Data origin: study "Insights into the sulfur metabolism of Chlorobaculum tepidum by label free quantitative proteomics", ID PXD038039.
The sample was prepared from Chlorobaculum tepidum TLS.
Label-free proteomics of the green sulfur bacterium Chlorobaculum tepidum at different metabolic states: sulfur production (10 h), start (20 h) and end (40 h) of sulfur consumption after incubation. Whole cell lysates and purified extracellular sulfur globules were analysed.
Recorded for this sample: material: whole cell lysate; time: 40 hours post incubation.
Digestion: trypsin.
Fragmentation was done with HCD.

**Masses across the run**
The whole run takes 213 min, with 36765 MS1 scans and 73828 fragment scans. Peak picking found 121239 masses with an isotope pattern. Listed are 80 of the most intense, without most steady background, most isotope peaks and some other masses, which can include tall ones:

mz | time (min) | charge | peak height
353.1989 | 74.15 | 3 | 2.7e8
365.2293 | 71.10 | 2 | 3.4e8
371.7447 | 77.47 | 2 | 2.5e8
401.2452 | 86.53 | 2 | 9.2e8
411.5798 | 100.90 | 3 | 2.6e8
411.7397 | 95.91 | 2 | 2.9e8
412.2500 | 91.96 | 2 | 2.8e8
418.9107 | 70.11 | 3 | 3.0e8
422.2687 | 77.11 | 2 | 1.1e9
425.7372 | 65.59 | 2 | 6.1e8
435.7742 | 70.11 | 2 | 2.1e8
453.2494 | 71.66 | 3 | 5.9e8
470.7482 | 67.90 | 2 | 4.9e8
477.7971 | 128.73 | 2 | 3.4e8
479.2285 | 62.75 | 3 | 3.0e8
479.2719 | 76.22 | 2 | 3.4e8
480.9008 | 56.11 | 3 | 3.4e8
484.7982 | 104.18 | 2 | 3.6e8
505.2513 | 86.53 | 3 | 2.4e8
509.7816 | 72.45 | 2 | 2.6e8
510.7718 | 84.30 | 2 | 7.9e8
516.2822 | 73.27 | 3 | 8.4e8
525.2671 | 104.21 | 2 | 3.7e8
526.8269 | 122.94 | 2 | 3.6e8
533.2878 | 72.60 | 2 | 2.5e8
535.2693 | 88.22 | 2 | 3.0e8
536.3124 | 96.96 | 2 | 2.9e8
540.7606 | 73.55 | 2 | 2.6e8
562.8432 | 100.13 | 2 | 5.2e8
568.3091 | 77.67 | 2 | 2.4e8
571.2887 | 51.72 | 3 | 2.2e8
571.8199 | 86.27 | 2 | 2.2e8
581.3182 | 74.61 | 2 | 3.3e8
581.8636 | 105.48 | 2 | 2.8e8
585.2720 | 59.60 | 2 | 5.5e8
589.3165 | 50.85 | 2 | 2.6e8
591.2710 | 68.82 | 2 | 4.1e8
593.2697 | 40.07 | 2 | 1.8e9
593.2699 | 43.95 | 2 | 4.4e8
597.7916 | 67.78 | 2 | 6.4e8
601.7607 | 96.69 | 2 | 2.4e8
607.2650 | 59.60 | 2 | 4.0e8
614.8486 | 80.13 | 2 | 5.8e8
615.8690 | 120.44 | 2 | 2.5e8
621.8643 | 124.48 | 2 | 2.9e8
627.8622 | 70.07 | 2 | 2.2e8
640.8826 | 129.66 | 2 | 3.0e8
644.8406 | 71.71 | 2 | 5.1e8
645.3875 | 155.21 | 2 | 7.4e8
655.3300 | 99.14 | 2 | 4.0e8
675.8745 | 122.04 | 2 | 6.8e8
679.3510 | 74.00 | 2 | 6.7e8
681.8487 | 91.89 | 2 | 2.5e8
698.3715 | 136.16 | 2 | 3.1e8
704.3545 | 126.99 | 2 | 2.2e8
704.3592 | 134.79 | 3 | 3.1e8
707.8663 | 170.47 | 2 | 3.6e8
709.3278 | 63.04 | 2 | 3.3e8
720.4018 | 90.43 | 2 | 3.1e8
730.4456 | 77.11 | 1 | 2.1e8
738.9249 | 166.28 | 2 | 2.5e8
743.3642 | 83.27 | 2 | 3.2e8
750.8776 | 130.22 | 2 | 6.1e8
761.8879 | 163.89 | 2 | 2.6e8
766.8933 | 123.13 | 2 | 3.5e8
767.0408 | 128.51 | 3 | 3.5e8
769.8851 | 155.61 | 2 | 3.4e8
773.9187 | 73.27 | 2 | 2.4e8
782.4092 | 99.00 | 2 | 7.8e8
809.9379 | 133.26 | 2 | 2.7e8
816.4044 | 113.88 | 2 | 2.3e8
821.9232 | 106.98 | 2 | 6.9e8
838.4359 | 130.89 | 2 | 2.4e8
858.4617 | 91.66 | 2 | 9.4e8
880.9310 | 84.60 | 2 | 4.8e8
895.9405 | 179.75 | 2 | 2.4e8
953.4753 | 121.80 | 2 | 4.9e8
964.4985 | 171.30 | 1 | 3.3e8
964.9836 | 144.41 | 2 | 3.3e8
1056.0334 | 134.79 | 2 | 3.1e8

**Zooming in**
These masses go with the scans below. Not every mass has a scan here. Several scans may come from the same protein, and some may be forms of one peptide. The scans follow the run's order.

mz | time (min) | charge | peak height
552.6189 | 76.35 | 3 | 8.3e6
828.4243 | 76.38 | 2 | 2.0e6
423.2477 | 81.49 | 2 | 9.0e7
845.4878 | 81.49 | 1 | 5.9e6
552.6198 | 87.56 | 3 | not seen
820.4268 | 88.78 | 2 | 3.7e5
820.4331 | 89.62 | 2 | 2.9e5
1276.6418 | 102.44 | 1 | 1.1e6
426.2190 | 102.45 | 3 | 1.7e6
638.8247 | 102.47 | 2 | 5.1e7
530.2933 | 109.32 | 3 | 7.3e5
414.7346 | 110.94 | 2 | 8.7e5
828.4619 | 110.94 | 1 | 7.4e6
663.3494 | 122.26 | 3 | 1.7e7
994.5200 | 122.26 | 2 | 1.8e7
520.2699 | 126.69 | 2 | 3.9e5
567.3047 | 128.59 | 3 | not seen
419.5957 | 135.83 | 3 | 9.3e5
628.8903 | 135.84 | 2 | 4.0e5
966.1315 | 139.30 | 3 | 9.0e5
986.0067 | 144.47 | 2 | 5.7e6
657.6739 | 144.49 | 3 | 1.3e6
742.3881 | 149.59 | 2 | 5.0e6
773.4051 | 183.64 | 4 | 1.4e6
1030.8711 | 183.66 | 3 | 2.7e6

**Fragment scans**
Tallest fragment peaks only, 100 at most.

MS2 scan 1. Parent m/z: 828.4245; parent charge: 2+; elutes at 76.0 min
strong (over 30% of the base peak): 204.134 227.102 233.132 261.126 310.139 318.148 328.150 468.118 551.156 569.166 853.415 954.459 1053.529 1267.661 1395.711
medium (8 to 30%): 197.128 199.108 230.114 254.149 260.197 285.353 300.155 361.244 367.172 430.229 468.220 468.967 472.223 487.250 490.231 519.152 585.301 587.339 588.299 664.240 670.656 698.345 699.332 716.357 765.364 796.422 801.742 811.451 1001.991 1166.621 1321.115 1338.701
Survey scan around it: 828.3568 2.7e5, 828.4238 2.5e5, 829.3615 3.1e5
First choice: M[Oxidation]LGATLVTHQTGPEGK, probability 0.99
Peak annotations:
197.128  b2-CH4SO
199.108  PE-CO internal
204.134  y2
227.102  PE internal
230.114  QT internal
233.132  a2
254.149  b3-CH4SO
261.126  b2
318.148  b3
367.172  THQ internal
430.229  y4
468.220  THQT internal
472.223  b5-H2O
487.250  y5
490.231  b5
585.301  b11^2
588.299  y6
698.345  y7-H2O
699.332  y7-NH3
716.357  y7
796.422  parent-CH4SO^2
853.415  y8
954.459  y9
1053.529  y10
1166.621  y11
1267.661  y12
1338.701  y13
1395.711  y14

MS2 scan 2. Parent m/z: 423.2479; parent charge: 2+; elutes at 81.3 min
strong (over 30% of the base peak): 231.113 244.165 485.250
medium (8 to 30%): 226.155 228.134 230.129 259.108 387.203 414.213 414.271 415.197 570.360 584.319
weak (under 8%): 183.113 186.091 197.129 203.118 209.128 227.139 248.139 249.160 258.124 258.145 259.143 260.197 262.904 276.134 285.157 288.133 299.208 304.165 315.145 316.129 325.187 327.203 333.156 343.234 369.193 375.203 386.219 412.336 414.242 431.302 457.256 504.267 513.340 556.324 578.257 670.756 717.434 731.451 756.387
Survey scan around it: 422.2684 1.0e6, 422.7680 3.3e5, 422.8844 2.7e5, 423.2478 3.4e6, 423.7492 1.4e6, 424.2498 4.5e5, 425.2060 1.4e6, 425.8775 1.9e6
First choice: QFGVAVPK, probability 0.99
Peak annotations:
197.129  VP internal
226.155  y2-H2O
227.139  y2-NH3
228.134  GVA internal
244.165  y2
248.139  a2
258.124  b2-H2O
259.108  b2-NH3
276.134  b2
304.165  FGV internal
315.145  b3-H2O
316.129  b3-NH3
327.203  GVAV internal
333.156  b3
343.234  y3
375.203  FGVA internal
414.213  b4-H2O
414.242  parent-H2O^2
414.271  y4
415.197  b4-NH3
485.250  b5-H2O
513.340  y5
570.360  y6
584.319  b6-H2O
717.434  y7

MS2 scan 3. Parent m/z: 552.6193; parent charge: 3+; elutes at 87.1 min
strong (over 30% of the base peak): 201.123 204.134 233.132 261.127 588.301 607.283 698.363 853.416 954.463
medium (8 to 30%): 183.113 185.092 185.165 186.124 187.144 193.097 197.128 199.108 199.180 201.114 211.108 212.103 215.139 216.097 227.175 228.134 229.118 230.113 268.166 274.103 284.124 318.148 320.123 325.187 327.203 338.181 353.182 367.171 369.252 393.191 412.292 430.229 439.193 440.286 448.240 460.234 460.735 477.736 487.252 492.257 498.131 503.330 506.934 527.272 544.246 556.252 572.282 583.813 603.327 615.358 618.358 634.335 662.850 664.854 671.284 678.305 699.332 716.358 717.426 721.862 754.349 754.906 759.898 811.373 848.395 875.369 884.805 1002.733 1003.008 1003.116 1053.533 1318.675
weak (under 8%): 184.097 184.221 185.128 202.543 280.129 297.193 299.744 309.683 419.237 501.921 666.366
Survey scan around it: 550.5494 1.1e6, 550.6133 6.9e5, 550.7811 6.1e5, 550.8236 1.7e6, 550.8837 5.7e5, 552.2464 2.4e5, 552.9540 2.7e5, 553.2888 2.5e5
The same neutral mass as scan 1, at another charge, but 11 min later. The peaks in common include scan 1's y2, y4, y5, y6, y7, y8, y9 and y10.
First choice: M[Oxidation]LGATLVTHQTGPEGK, probability 0.99
Peak annotations:
186.124  y2-H2O
197.128  b2-CH4SO
204.134  y2
212.103  GAT-H2O internal
230.113  GAT internal
233.132  a2
261.127  b2
284.124  GPE internal
318.148  b3
325.187  b4-CH4SO
338.181  VTH internal
367.171  THQ internal
430.229  y4
477.736  y9^2
487.252  y5
527.272  y10^2
583.813  y11^2
588.301  y6
634.335  y12^2
698.363  y14^2
699.332  y7-NH3
716.358  y7
754.906  y15^2
853.416  y8
954.463  y9
1053.533  y10

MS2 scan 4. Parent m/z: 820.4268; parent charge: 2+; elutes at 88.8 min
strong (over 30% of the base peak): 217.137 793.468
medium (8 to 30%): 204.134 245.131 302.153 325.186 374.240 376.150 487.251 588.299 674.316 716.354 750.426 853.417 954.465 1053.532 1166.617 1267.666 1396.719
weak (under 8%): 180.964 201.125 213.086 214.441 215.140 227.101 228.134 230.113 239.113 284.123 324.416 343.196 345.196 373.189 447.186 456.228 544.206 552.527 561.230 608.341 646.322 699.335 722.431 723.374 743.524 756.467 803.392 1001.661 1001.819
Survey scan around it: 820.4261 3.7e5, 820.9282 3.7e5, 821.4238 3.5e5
Against scan 1, this peptide measures about 16.00 Da lighter. Shared peaks include that scan's y5, y6, y7, y8, y9, y10, y11 and y12. Shifted by that mass: that scan's b2 to 245.131, b3 to 302.153.
First choice: MLGATLVTHQTGPEGK, probability 0.99
Peak annotations:
201.125  VT internal
204.134  y2
215.140  TL internal
217.137  a2
227.101  PE internal
230.113  QT internal
239.113  TH internal
245.131  b2
284.123  GPE internal
302.153  b3
343.196  LGAT internal
345.196  a4
373.189  b4
456.228  b5-H2O
487.251  y5
588.299  y6
699.335  y7-NH3
716.354  y7
853.417  y8
954.465  y9
1053.532  y10
1166.617  y11
1267.666  y12

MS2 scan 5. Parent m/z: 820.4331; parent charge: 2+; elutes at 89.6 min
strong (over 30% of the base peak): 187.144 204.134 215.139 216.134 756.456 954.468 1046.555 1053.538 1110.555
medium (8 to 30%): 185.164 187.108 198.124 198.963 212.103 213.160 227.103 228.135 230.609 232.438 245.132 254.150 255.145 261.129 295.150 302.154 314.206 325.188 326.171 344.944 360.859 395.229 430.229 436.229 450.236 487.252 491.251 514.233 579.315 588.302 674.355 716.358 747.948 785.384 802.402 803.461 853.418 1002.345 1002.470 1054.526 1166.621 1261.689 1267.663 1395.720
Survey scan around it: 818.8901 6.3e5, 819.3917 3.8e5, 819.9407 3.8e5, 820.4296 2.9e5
The same precursor as scan 4. Shared peaks include that scan's y5, y6, y7, y8, y9, y10, y11 and y12.
First choice: MLGATLVTHQTGPEGK, probability 0.90
Peak annotations:
187.108  y2-NH3
204.134  y2
245.132  b2
302.154  b3
430.229  y4
487.252  y5
588.302  y6
716.358  y7
853.418  y8
954.468  y9
1053.538  y10
1166.621  y11
1267.663  y12
1395.720  y14
Likely interfering peptide: TLVSKPEVGTIYM[Oxidation]GK, charge 2, m/z 819.94; its peaks: b2 215.139, b3 314.206, y4 514.233, y7 785.384, y10 1110.555

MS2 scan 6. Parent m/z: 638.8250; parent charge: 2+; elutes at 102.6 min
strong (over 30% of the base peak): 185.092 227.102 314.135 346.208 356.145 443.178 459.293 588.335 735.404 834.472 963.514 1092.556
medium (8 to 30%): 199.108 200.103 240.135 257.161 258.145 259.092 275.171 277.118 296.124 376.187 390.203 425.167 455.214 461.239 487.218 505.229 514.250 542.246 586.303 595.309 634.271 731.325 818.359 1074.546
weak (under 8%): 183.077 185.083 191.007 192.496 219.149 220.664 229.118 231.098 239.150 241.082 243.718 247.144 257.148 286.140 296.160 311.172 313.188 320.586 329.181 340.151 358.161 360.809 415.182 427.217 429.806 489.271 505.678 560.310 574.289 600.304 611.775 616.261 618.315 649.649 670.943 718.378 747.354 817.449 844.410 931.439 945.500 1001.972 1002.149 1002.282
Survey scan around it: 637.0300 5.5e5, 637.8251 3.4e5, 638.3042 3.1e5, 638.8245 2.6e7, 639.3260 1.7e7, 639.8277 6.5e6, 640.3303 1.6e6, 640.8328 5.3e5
First choice: SPEEVFEIAQK, probability 0.99
Peak annotations:
185.092  b2
199.108  PE-CO internal
200.103  AQ internal
219.149  VF-CO internal
227.102  PE internal
229.118  EV internal
231.098  EE-CO internal
241.082  EE-H2O internal
247.144  VF internal
257.161  y2-H2O
258.145  y2-NH3
259.092  EE internal
275.171  y2
277.118  FE internal
286.140  a3
296.124  b3-H2O
313.188  IAQ internal
314.135  b3
329.181  y3-NH3
340.151  EEV-H2O internal
346.208  y3
356.145  PEE internal
358.161  EEV internal
376.187  EVF internal
390.203  FEI internal
415.182  a4
425.167  b4-H2O
443.178  b4
455.214  PEEV internal
459.293  y4
461.239  FEIA internal
489.271  VFEI internal
505.229  EEVF internal
514.250  a5
542.246  b5
586.303  y10-H2O^2
588.335  y5
595.309  y10^2
718.378  y6-NH3
731.325  PEEVFE internal
735.404  y6
817.449  y7-NH3
818.359  b7
834.472  y7
931.439  b8
945.500  y8-H2O
963.514  y8
1074.546  y9-H2O
1092.556  y9

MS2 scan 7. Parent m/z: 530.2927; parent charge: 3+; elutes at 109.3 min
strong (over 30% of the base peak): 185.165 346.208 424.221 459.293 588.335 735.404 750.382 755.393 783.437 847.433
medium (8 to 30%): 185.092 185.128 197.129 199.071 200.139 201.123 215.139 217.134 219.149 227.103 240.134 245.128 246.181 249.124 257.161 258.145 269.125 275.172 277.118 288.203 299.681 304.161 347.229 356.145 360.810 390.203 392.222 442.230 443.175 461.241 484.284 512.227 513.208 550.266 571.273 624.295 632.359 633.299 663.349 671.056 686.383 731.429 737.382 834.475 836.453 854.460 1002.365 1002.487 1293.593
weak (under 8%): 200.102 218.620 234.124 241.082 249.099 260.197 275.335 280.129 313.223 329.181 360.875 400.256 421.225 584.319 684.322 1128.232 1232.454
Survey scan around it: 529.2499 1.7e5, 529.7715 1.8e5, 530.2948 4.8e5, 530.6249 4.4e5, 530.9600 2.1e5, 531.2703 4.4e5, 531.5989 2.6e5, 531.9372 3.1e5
Against scan 6, the neutral mass is about 312.22 Da heavier. Shared peaks include that scan's y2, y3, y4, y5, y6 and y7. Shifted by that mass: scan 6's b4 to 755.393 (b7 here), b5 to 854.460 (b8 here).
First choice: LAKSPEEVFEIAQK, probability 0.99
Peak annotations:
185.128  b2
257.161  y2-H2O
258.145  y2-NH3
275.172  y2
313.223  b3
329.181  y3-NH3
346.208  y3
356.145  PEE internal
390.203  FEI internal
400.256  b4
442.230  KSPE internal
443.175  SPEE internal
459.293  y4
461.241  FEIA internal
588.335  y5
735.404  y6
737.382  b7-H2O
755.393  b7
834.475  y7
836.453  b8-H2O
854.460  b8

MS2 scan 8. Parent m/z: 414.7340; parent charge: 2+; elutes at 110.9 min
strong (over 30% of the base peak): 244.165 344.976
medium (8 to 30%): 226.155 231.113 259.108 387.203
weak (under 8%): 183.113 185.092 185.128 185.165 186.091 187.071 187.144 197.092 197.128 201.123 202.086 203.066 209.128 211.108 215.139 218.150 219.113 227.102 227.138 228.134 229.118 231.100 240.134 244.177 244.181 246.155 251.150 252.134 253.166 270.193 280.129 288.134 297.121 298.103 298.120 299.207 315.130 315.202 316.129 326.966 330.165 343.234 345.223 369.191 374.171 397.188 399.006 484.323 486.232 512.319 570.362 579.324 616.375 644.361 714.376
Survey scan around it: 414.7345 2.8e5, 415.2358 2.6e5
Compared with scan 2, this peptide measures about 17.03 Da lighter. The peaks in common include scan 2's y2, y3 and y6. Shifted by that mass: scan 2's b2 to 259.108, b3 to 316.129.
First choice: [Gln->pyro-Glu]-QFGVAVPK, probability 0.99
Peak annotations:
197.128  VP internal
226.155  y2-H2O
227.138  y2-NH3
228.134  GVA internal
231.113  a2
244.165  y2
259.108  b2
288.134  a3
298.120  b3-H2O
316.129  b3
343.234  y3
397.188  b4-H2O
486.232  b5
570.362  y6

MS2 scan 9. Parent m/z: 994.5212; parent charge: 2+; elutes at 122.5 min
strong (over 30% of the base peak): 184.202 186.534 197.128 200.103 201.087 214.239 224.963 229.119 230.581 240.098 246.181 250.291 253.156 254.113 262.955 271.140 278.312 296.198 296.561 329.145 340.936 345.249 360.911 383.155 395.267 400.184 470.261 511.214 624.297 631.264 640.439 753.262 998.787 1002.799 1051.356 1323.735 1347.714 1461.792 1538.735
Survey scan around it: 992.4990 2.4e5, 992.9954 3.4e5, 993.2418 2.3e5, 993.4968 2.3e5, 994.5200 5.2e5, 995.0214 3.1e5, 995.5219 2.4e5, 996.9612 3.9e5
First choice: QAAEQLFEEQSSPVVVVK, probability 0.90
Peak annotations:
200.103  b2
246.181  y2
254.113  b3-NH3
271.140  b3
296.198  PVV internal
329.145  AEQ internal
345.249  y3
383.155  b4-NH3
395.267  PVVV internal
400.184  b4
511.214  b5-NH3
624.297  b6-NH3
640.439  y6
1347.714  y12

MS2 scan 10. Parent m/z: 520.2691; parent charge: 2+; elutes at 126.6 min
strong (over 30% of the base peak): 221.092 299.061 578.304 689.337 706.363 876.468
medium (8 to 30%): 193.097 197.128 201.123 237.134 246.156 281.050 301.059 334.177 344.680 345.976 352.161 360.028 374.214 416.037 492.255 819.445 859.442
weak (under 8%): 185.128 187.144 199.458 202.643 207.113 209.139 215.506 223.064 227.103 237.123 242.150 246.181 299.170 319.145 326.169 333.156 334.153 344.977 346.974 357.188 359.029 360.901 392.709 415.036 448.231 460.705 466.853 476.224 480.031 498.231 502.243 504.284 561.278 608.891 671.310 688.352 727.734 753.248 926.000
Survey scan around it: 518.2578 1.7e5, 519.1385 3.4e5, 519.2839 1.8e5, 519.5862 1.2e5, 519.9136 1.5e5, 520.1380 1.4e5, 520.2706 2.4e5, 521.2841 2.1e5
First choice: YGLQGFQAR, probability 0.99
Peak annotations:
193.097  a2
221.092  b2
242.150  LQ internal
246.156  y2
299.170  GLQ internal
333.156  QGF internal
334.177  b3
357.188  y3-NH3
374.214  y3
561.278  y5-NH3
578.304  y5
689.337  y6-NH3
706.363  y6
819.445  y7
859.442  y8-NH3
876.468  y8

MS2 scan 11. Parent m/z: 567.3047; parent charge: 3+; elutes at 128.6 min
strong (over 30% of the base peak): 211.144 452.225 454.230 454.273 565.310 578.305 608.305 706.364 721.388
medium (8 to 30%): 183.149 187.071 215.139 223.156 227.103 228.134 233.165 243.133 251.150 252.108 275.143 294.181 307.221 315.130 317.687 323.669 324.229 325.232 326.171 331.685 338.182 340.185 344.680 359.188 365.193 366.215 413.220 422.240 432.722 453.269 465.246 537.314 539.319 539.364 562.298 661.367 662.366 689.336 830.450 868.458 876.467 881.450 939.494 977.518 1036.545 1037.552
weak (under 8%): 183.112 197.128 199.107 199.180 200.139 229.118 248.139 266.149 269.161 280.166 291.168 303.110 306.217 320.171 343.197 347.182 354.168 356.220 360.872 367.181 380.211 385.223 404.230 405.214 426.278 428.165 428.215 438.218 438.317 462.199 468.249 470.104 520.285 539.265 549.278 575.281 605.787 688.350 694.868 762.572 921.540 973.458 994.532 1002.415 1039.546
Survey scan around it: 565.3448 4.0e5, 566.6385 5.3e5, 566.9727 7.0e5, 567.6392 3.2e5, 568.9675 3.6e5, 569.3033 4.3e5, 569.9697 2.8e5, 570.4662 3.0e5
Compared with scan 10, the neutral mass is about 660.37 Da heavier. Shared peaks include scan 10's y5, y6 and y8. Moved by the same mass: scan 10's b2 to 881.450 (b8 here), b3 to 994.532 (b9 here).
First choice: IHVDPVYGLQGFQAR, probability 0.99
Peak annotations:
223.156  a2
251.150  b2
465.246  b4
562.298  b5
578.305  y5
661.367  b6
689.336  y6-NH3
706.364  y6
876.467  y8
881.450  b8
994.532  b9
Likely interfering peptide: SIHNIPPAFIGEQFK, charge 3, m/z 566.64; its peaks: y2 294.181, b3 338.182, y3 422.240, b4 452.225, b5 565.310, y5 608.305, b6 662.366, y6 721.388, b8 830.450, y7 868.458, y8 939.494, b9 977.518, y9 1036.545

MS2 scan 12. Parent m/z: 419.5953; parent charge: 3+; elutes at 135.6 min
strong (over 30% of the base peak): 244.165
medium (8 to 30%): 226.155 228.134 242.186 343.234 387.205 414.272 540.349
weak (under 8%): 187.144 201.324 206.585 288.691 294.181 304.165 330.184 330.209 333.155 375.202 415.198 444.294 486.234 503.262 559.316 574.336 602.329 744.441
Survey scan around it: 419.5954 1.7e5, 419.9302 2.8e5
Compared with scan 2, the neutral mass is about 411.28 Da heavier. Shared peaks include scan 2's y2, y3 and y4. Shifted by that mass: that scan's b3 to 744.441 (b7 here).
First choice: GILKQFGVAVPK, probability 0.90
Peak annotations:
226.155  y2-H2O
228.134  GVA internal
242.186  LK internal
244.165  y2
304.165  FGV internal
333.155  QFG internal
343.234  y3
375.202  FGVA internal
414.272  y4
540.349  b5
744.441  b7

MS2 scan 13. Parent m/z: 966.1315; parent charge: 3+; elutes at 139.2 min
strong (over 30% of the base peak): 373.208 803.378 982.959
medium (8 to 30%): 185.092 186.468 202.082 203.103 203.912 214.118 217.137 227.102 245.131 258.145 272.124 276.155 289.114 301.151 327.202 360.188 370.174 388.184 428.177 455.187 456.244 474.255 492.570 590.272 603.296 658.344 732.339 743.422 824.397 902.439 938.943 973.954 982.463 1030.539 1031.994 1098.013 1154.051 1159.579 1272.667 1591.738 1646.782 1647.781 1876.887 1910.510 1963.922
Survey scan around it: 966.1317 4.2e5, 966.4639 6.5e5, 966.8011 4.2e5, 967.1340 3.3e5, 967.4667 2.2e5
First choice: TTSSNVLMVSTEGGMEIEKVAEETPEK, probability 0.99
Peak annotations:
185.092  b2-H2O
202.082  SN internal
203.103  b2
214.118  NV internal
217.137  LM-CO internal
227.102  PE internal
245.131  LM internal
258.145  y2-H2O
272.124  b3-H2O
276.155  y2
289.114  SSN internal
301.151  SNV internal
327.202  NVL internal
373.208  y3
388.184  SSNV internal
456.244  y4-H2O
474.255  y4
590.272  b6
603.296  y5
732.339  y6
803.378  y7
902.439  y8
938.943  y17^2
973.954  y18-NH3^2
982.463  y18^2
982.959  y18^2+i
1030.539  y9
1031.994  y19^2
1154.051  y21^2
1159.579  y10
1272.667  y11
1646.782  y15
1647.781  y15+i
1876.887  y17
1963.922  y18

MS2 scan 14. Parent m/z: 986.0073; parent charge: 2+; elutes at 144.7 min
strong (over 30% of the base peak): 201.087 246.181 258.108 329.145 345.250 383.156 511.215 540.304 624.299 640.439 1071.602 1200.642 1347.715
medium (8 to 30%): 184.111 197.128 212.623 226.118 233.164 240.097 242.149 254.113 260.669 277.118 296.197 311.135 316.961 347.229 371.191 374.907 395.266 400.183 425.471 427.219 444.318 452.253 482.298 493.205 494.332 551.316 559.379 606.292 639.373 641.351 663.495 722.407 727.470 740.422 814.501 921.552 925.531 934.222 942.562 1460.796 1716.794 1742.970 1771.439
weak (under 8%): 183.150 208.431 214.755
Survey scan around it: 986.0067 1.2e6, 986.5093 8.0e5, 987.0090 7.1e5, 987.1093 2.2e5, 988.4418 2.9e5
Relative to scan 9, the neutral mass is about 17.03 Da lighter. Recurring here: that scan's y2, y3, y6 and y12. Moved by the same mass: scan 9's b3 to 254.113, b4 to 383.156.
First choice: [Gln->pyro-Glu]-QAAEQLFEEQSSPVVVVK, probability 0.99
Peak annotations:
197.128  PV internal
201.087  AE internal
226.118  a3
240.097  EQ-H2O internal
242.149  QL internal
246.181  y2
254.113  b3
258.108  EQ internal
277.118  FE internal
296.197  PVV internal
311.135  AEQ-H2O internal
329.145  AEQ internal
345.250  y3
371.191  EQL internal
383.156  b4
395.266  PVVV internal
400.183  AAEQ internal
444.318  y4
493.205  b5-H2O
494.332  PVVVV internal
511.215  b5
606.292  b6-H2O
624.299  b6
640.439  y6
727.470  y7
814.501  y8
925.531  y9-NH3
942.562  y9
1071.602  y10
1200.642  y11
1347.715  y12
1460.796  y13

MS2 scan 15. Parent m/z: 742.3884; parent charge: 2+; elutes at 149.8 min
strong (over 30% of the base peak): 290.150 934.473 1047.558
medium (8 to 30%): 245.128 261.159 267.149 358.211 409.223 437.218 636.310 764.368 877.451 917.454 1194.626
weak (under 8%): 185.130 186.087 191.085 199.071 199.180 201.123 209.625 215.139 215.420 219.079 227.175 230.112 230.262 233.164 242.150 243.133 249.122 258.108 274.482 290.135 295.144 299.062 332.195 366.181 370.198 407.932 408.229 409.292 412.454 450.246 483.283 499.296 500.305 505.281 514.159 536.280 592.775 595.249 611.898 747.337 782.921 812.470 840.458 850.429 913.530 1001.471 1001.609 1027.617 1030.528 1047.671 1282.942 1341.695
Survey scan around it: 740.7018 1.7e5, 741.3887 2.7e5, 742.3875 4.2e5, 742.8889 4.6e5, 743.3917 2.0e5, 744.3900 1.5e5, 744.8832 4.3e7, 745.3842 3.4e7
First choice: AAFFLGLQGEQFR, probability 0.99
Peak annotations:
186.087  QG internal
230.112  EQ-CO internal
233.164  FL-CO internal
242.150  LQ internal
258.108  EQ internal
261.159  FL internal
267.149  FF-CO internal
290.150  b3
295.144  FF internal
366.181  AFF internal
408.229  FFL internal
409.223  a4
437.218  b4
450.246  y3
636.310  y5
747.337  y6-NH3
764.368  y6
877.451  y7
917.454  y8-NH3
934.473  y8
1030.528  y9-NH3
1047.558  y9
1194.626  y10
1341.695  y11

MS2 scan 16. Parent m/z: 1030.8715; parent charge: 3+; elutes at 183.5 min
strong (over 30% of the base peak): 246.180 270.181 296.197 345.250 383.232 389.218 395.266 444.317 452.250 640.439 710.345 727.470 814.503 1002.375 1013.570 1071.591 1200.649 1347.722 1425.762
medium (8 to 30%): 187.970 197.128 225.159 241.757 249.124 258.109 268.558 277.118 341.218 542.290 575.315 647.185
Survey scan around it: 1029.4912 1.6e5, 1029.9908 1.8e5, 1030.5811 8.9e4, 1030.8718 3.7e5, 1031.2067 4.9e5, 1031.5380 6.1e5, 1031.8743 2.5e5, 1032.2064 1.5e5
Relative to scan 9, the neutral mass is about 1102.56 Da heavier. Recurring here: that scan's y2, y3, y6 and y12.
First choice: GIVAFSAEEAKQAAEQLFEEQSSPVVVVK, probability 0.90
Peak annotations:
197.128  PV internal
246.180  y2
249.124  FE-CO internal
258.109  EQ internal
270.181  b3
277.118  FE internal
296.197  PVV internal
341.218  b4
345.250  y3
383.232  SPVV internal
389.218  QLF internal
395.266  PVVV internal
444.317  y4
575.315  b6
640.439  y6
727.470  y7
814.503  y8
1200.649  y11
1347.722  y12

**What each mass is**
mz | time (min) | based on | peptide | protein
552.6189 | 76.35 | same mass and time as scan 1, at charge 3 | M[Oxidation]LGATLVTHQTGPEGK | sucC
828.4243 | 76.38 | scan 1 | M[Oxidation]LGATLVTHQTGPEGK | sucC
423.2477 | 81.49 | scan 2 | QFGVAVPK | sucC
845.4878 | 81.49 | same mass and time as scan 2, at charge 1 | QFGVAVPK | sucC
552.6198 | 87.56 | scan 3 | M[Oxidation]LGATLVTHQTGPEGK | sucC
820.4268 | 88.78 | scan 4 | MLGATLVTHQTGPEGK | sucC
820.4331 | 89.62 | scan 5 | MLGATLVTHQTGPEGK | sucC
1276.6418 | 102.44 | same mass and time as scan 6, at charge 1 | SPEEVFEIAQK | sucC
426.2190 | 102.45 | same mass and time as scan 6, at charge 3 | SPEEVFEIAQK | sucC
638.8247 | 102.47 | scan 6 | SPEEVFEIAQK | sucC
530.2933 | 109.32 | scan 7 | LAKSPEEVFEIAQK | sucC
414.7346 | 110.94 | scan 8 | [Gln->pyro-Glu]-QFGVAVPK | sucC
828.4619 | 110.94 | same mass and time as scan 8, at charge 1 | [Gln->pyro-Glu]-QFGVAVPK | sucC
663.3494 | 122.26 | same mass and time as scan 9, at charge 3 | QAAEQLFEEQSSPVVVVK | sucC
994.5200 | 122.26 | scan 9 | QAAEQLFEEQSSPVVVVK | sucC
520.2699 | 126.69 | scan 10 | YGLQGFQAR | sucC
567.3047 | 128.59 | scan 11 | IHVDPVYGLQGFQAR | sucC
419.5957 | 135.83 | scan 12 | GILKQFGVAVPK | sucC
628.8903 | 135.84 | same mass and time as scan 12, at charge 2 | GILKQFGVAVPK | sucC
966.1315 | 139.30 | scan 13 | TTSSNVLMVSTEGGMEIEKVAEETPEK | sucC
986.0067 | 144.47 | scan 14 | [Gln->pyro-Glu]-QAAEQLFEEQSSPVVVVK | sucC
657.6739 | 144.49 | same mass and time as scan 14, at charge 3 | [Gln->pyro-Glu]-QAAEQLFEEQSSPVVVVK | sucC
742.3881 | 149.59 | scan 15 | AAFFLGLQGEQFR | sucC
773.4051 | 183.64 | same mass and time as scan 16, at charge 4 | GIVAFSAEEAKQAAEQLFEEQSSPVVVVK | sucC
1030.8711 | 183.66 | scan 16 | GIVAFSAEEAKQAAEQLFEEQSSPVVVVK | sucC

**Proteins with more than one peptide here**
- Scans 1, 2, 3, 4, 5, 6, 7, 8, 9, 10, 11, 12, 13, 14, 15 and 16: 11 peptides of Succinate--CoA ligase [ADP-forming] subunit beta (sucC, Q8KFE7). These scans cover residues 10-50, 66-95, 121-147, 151-165 and 167-179 of its 392 residues.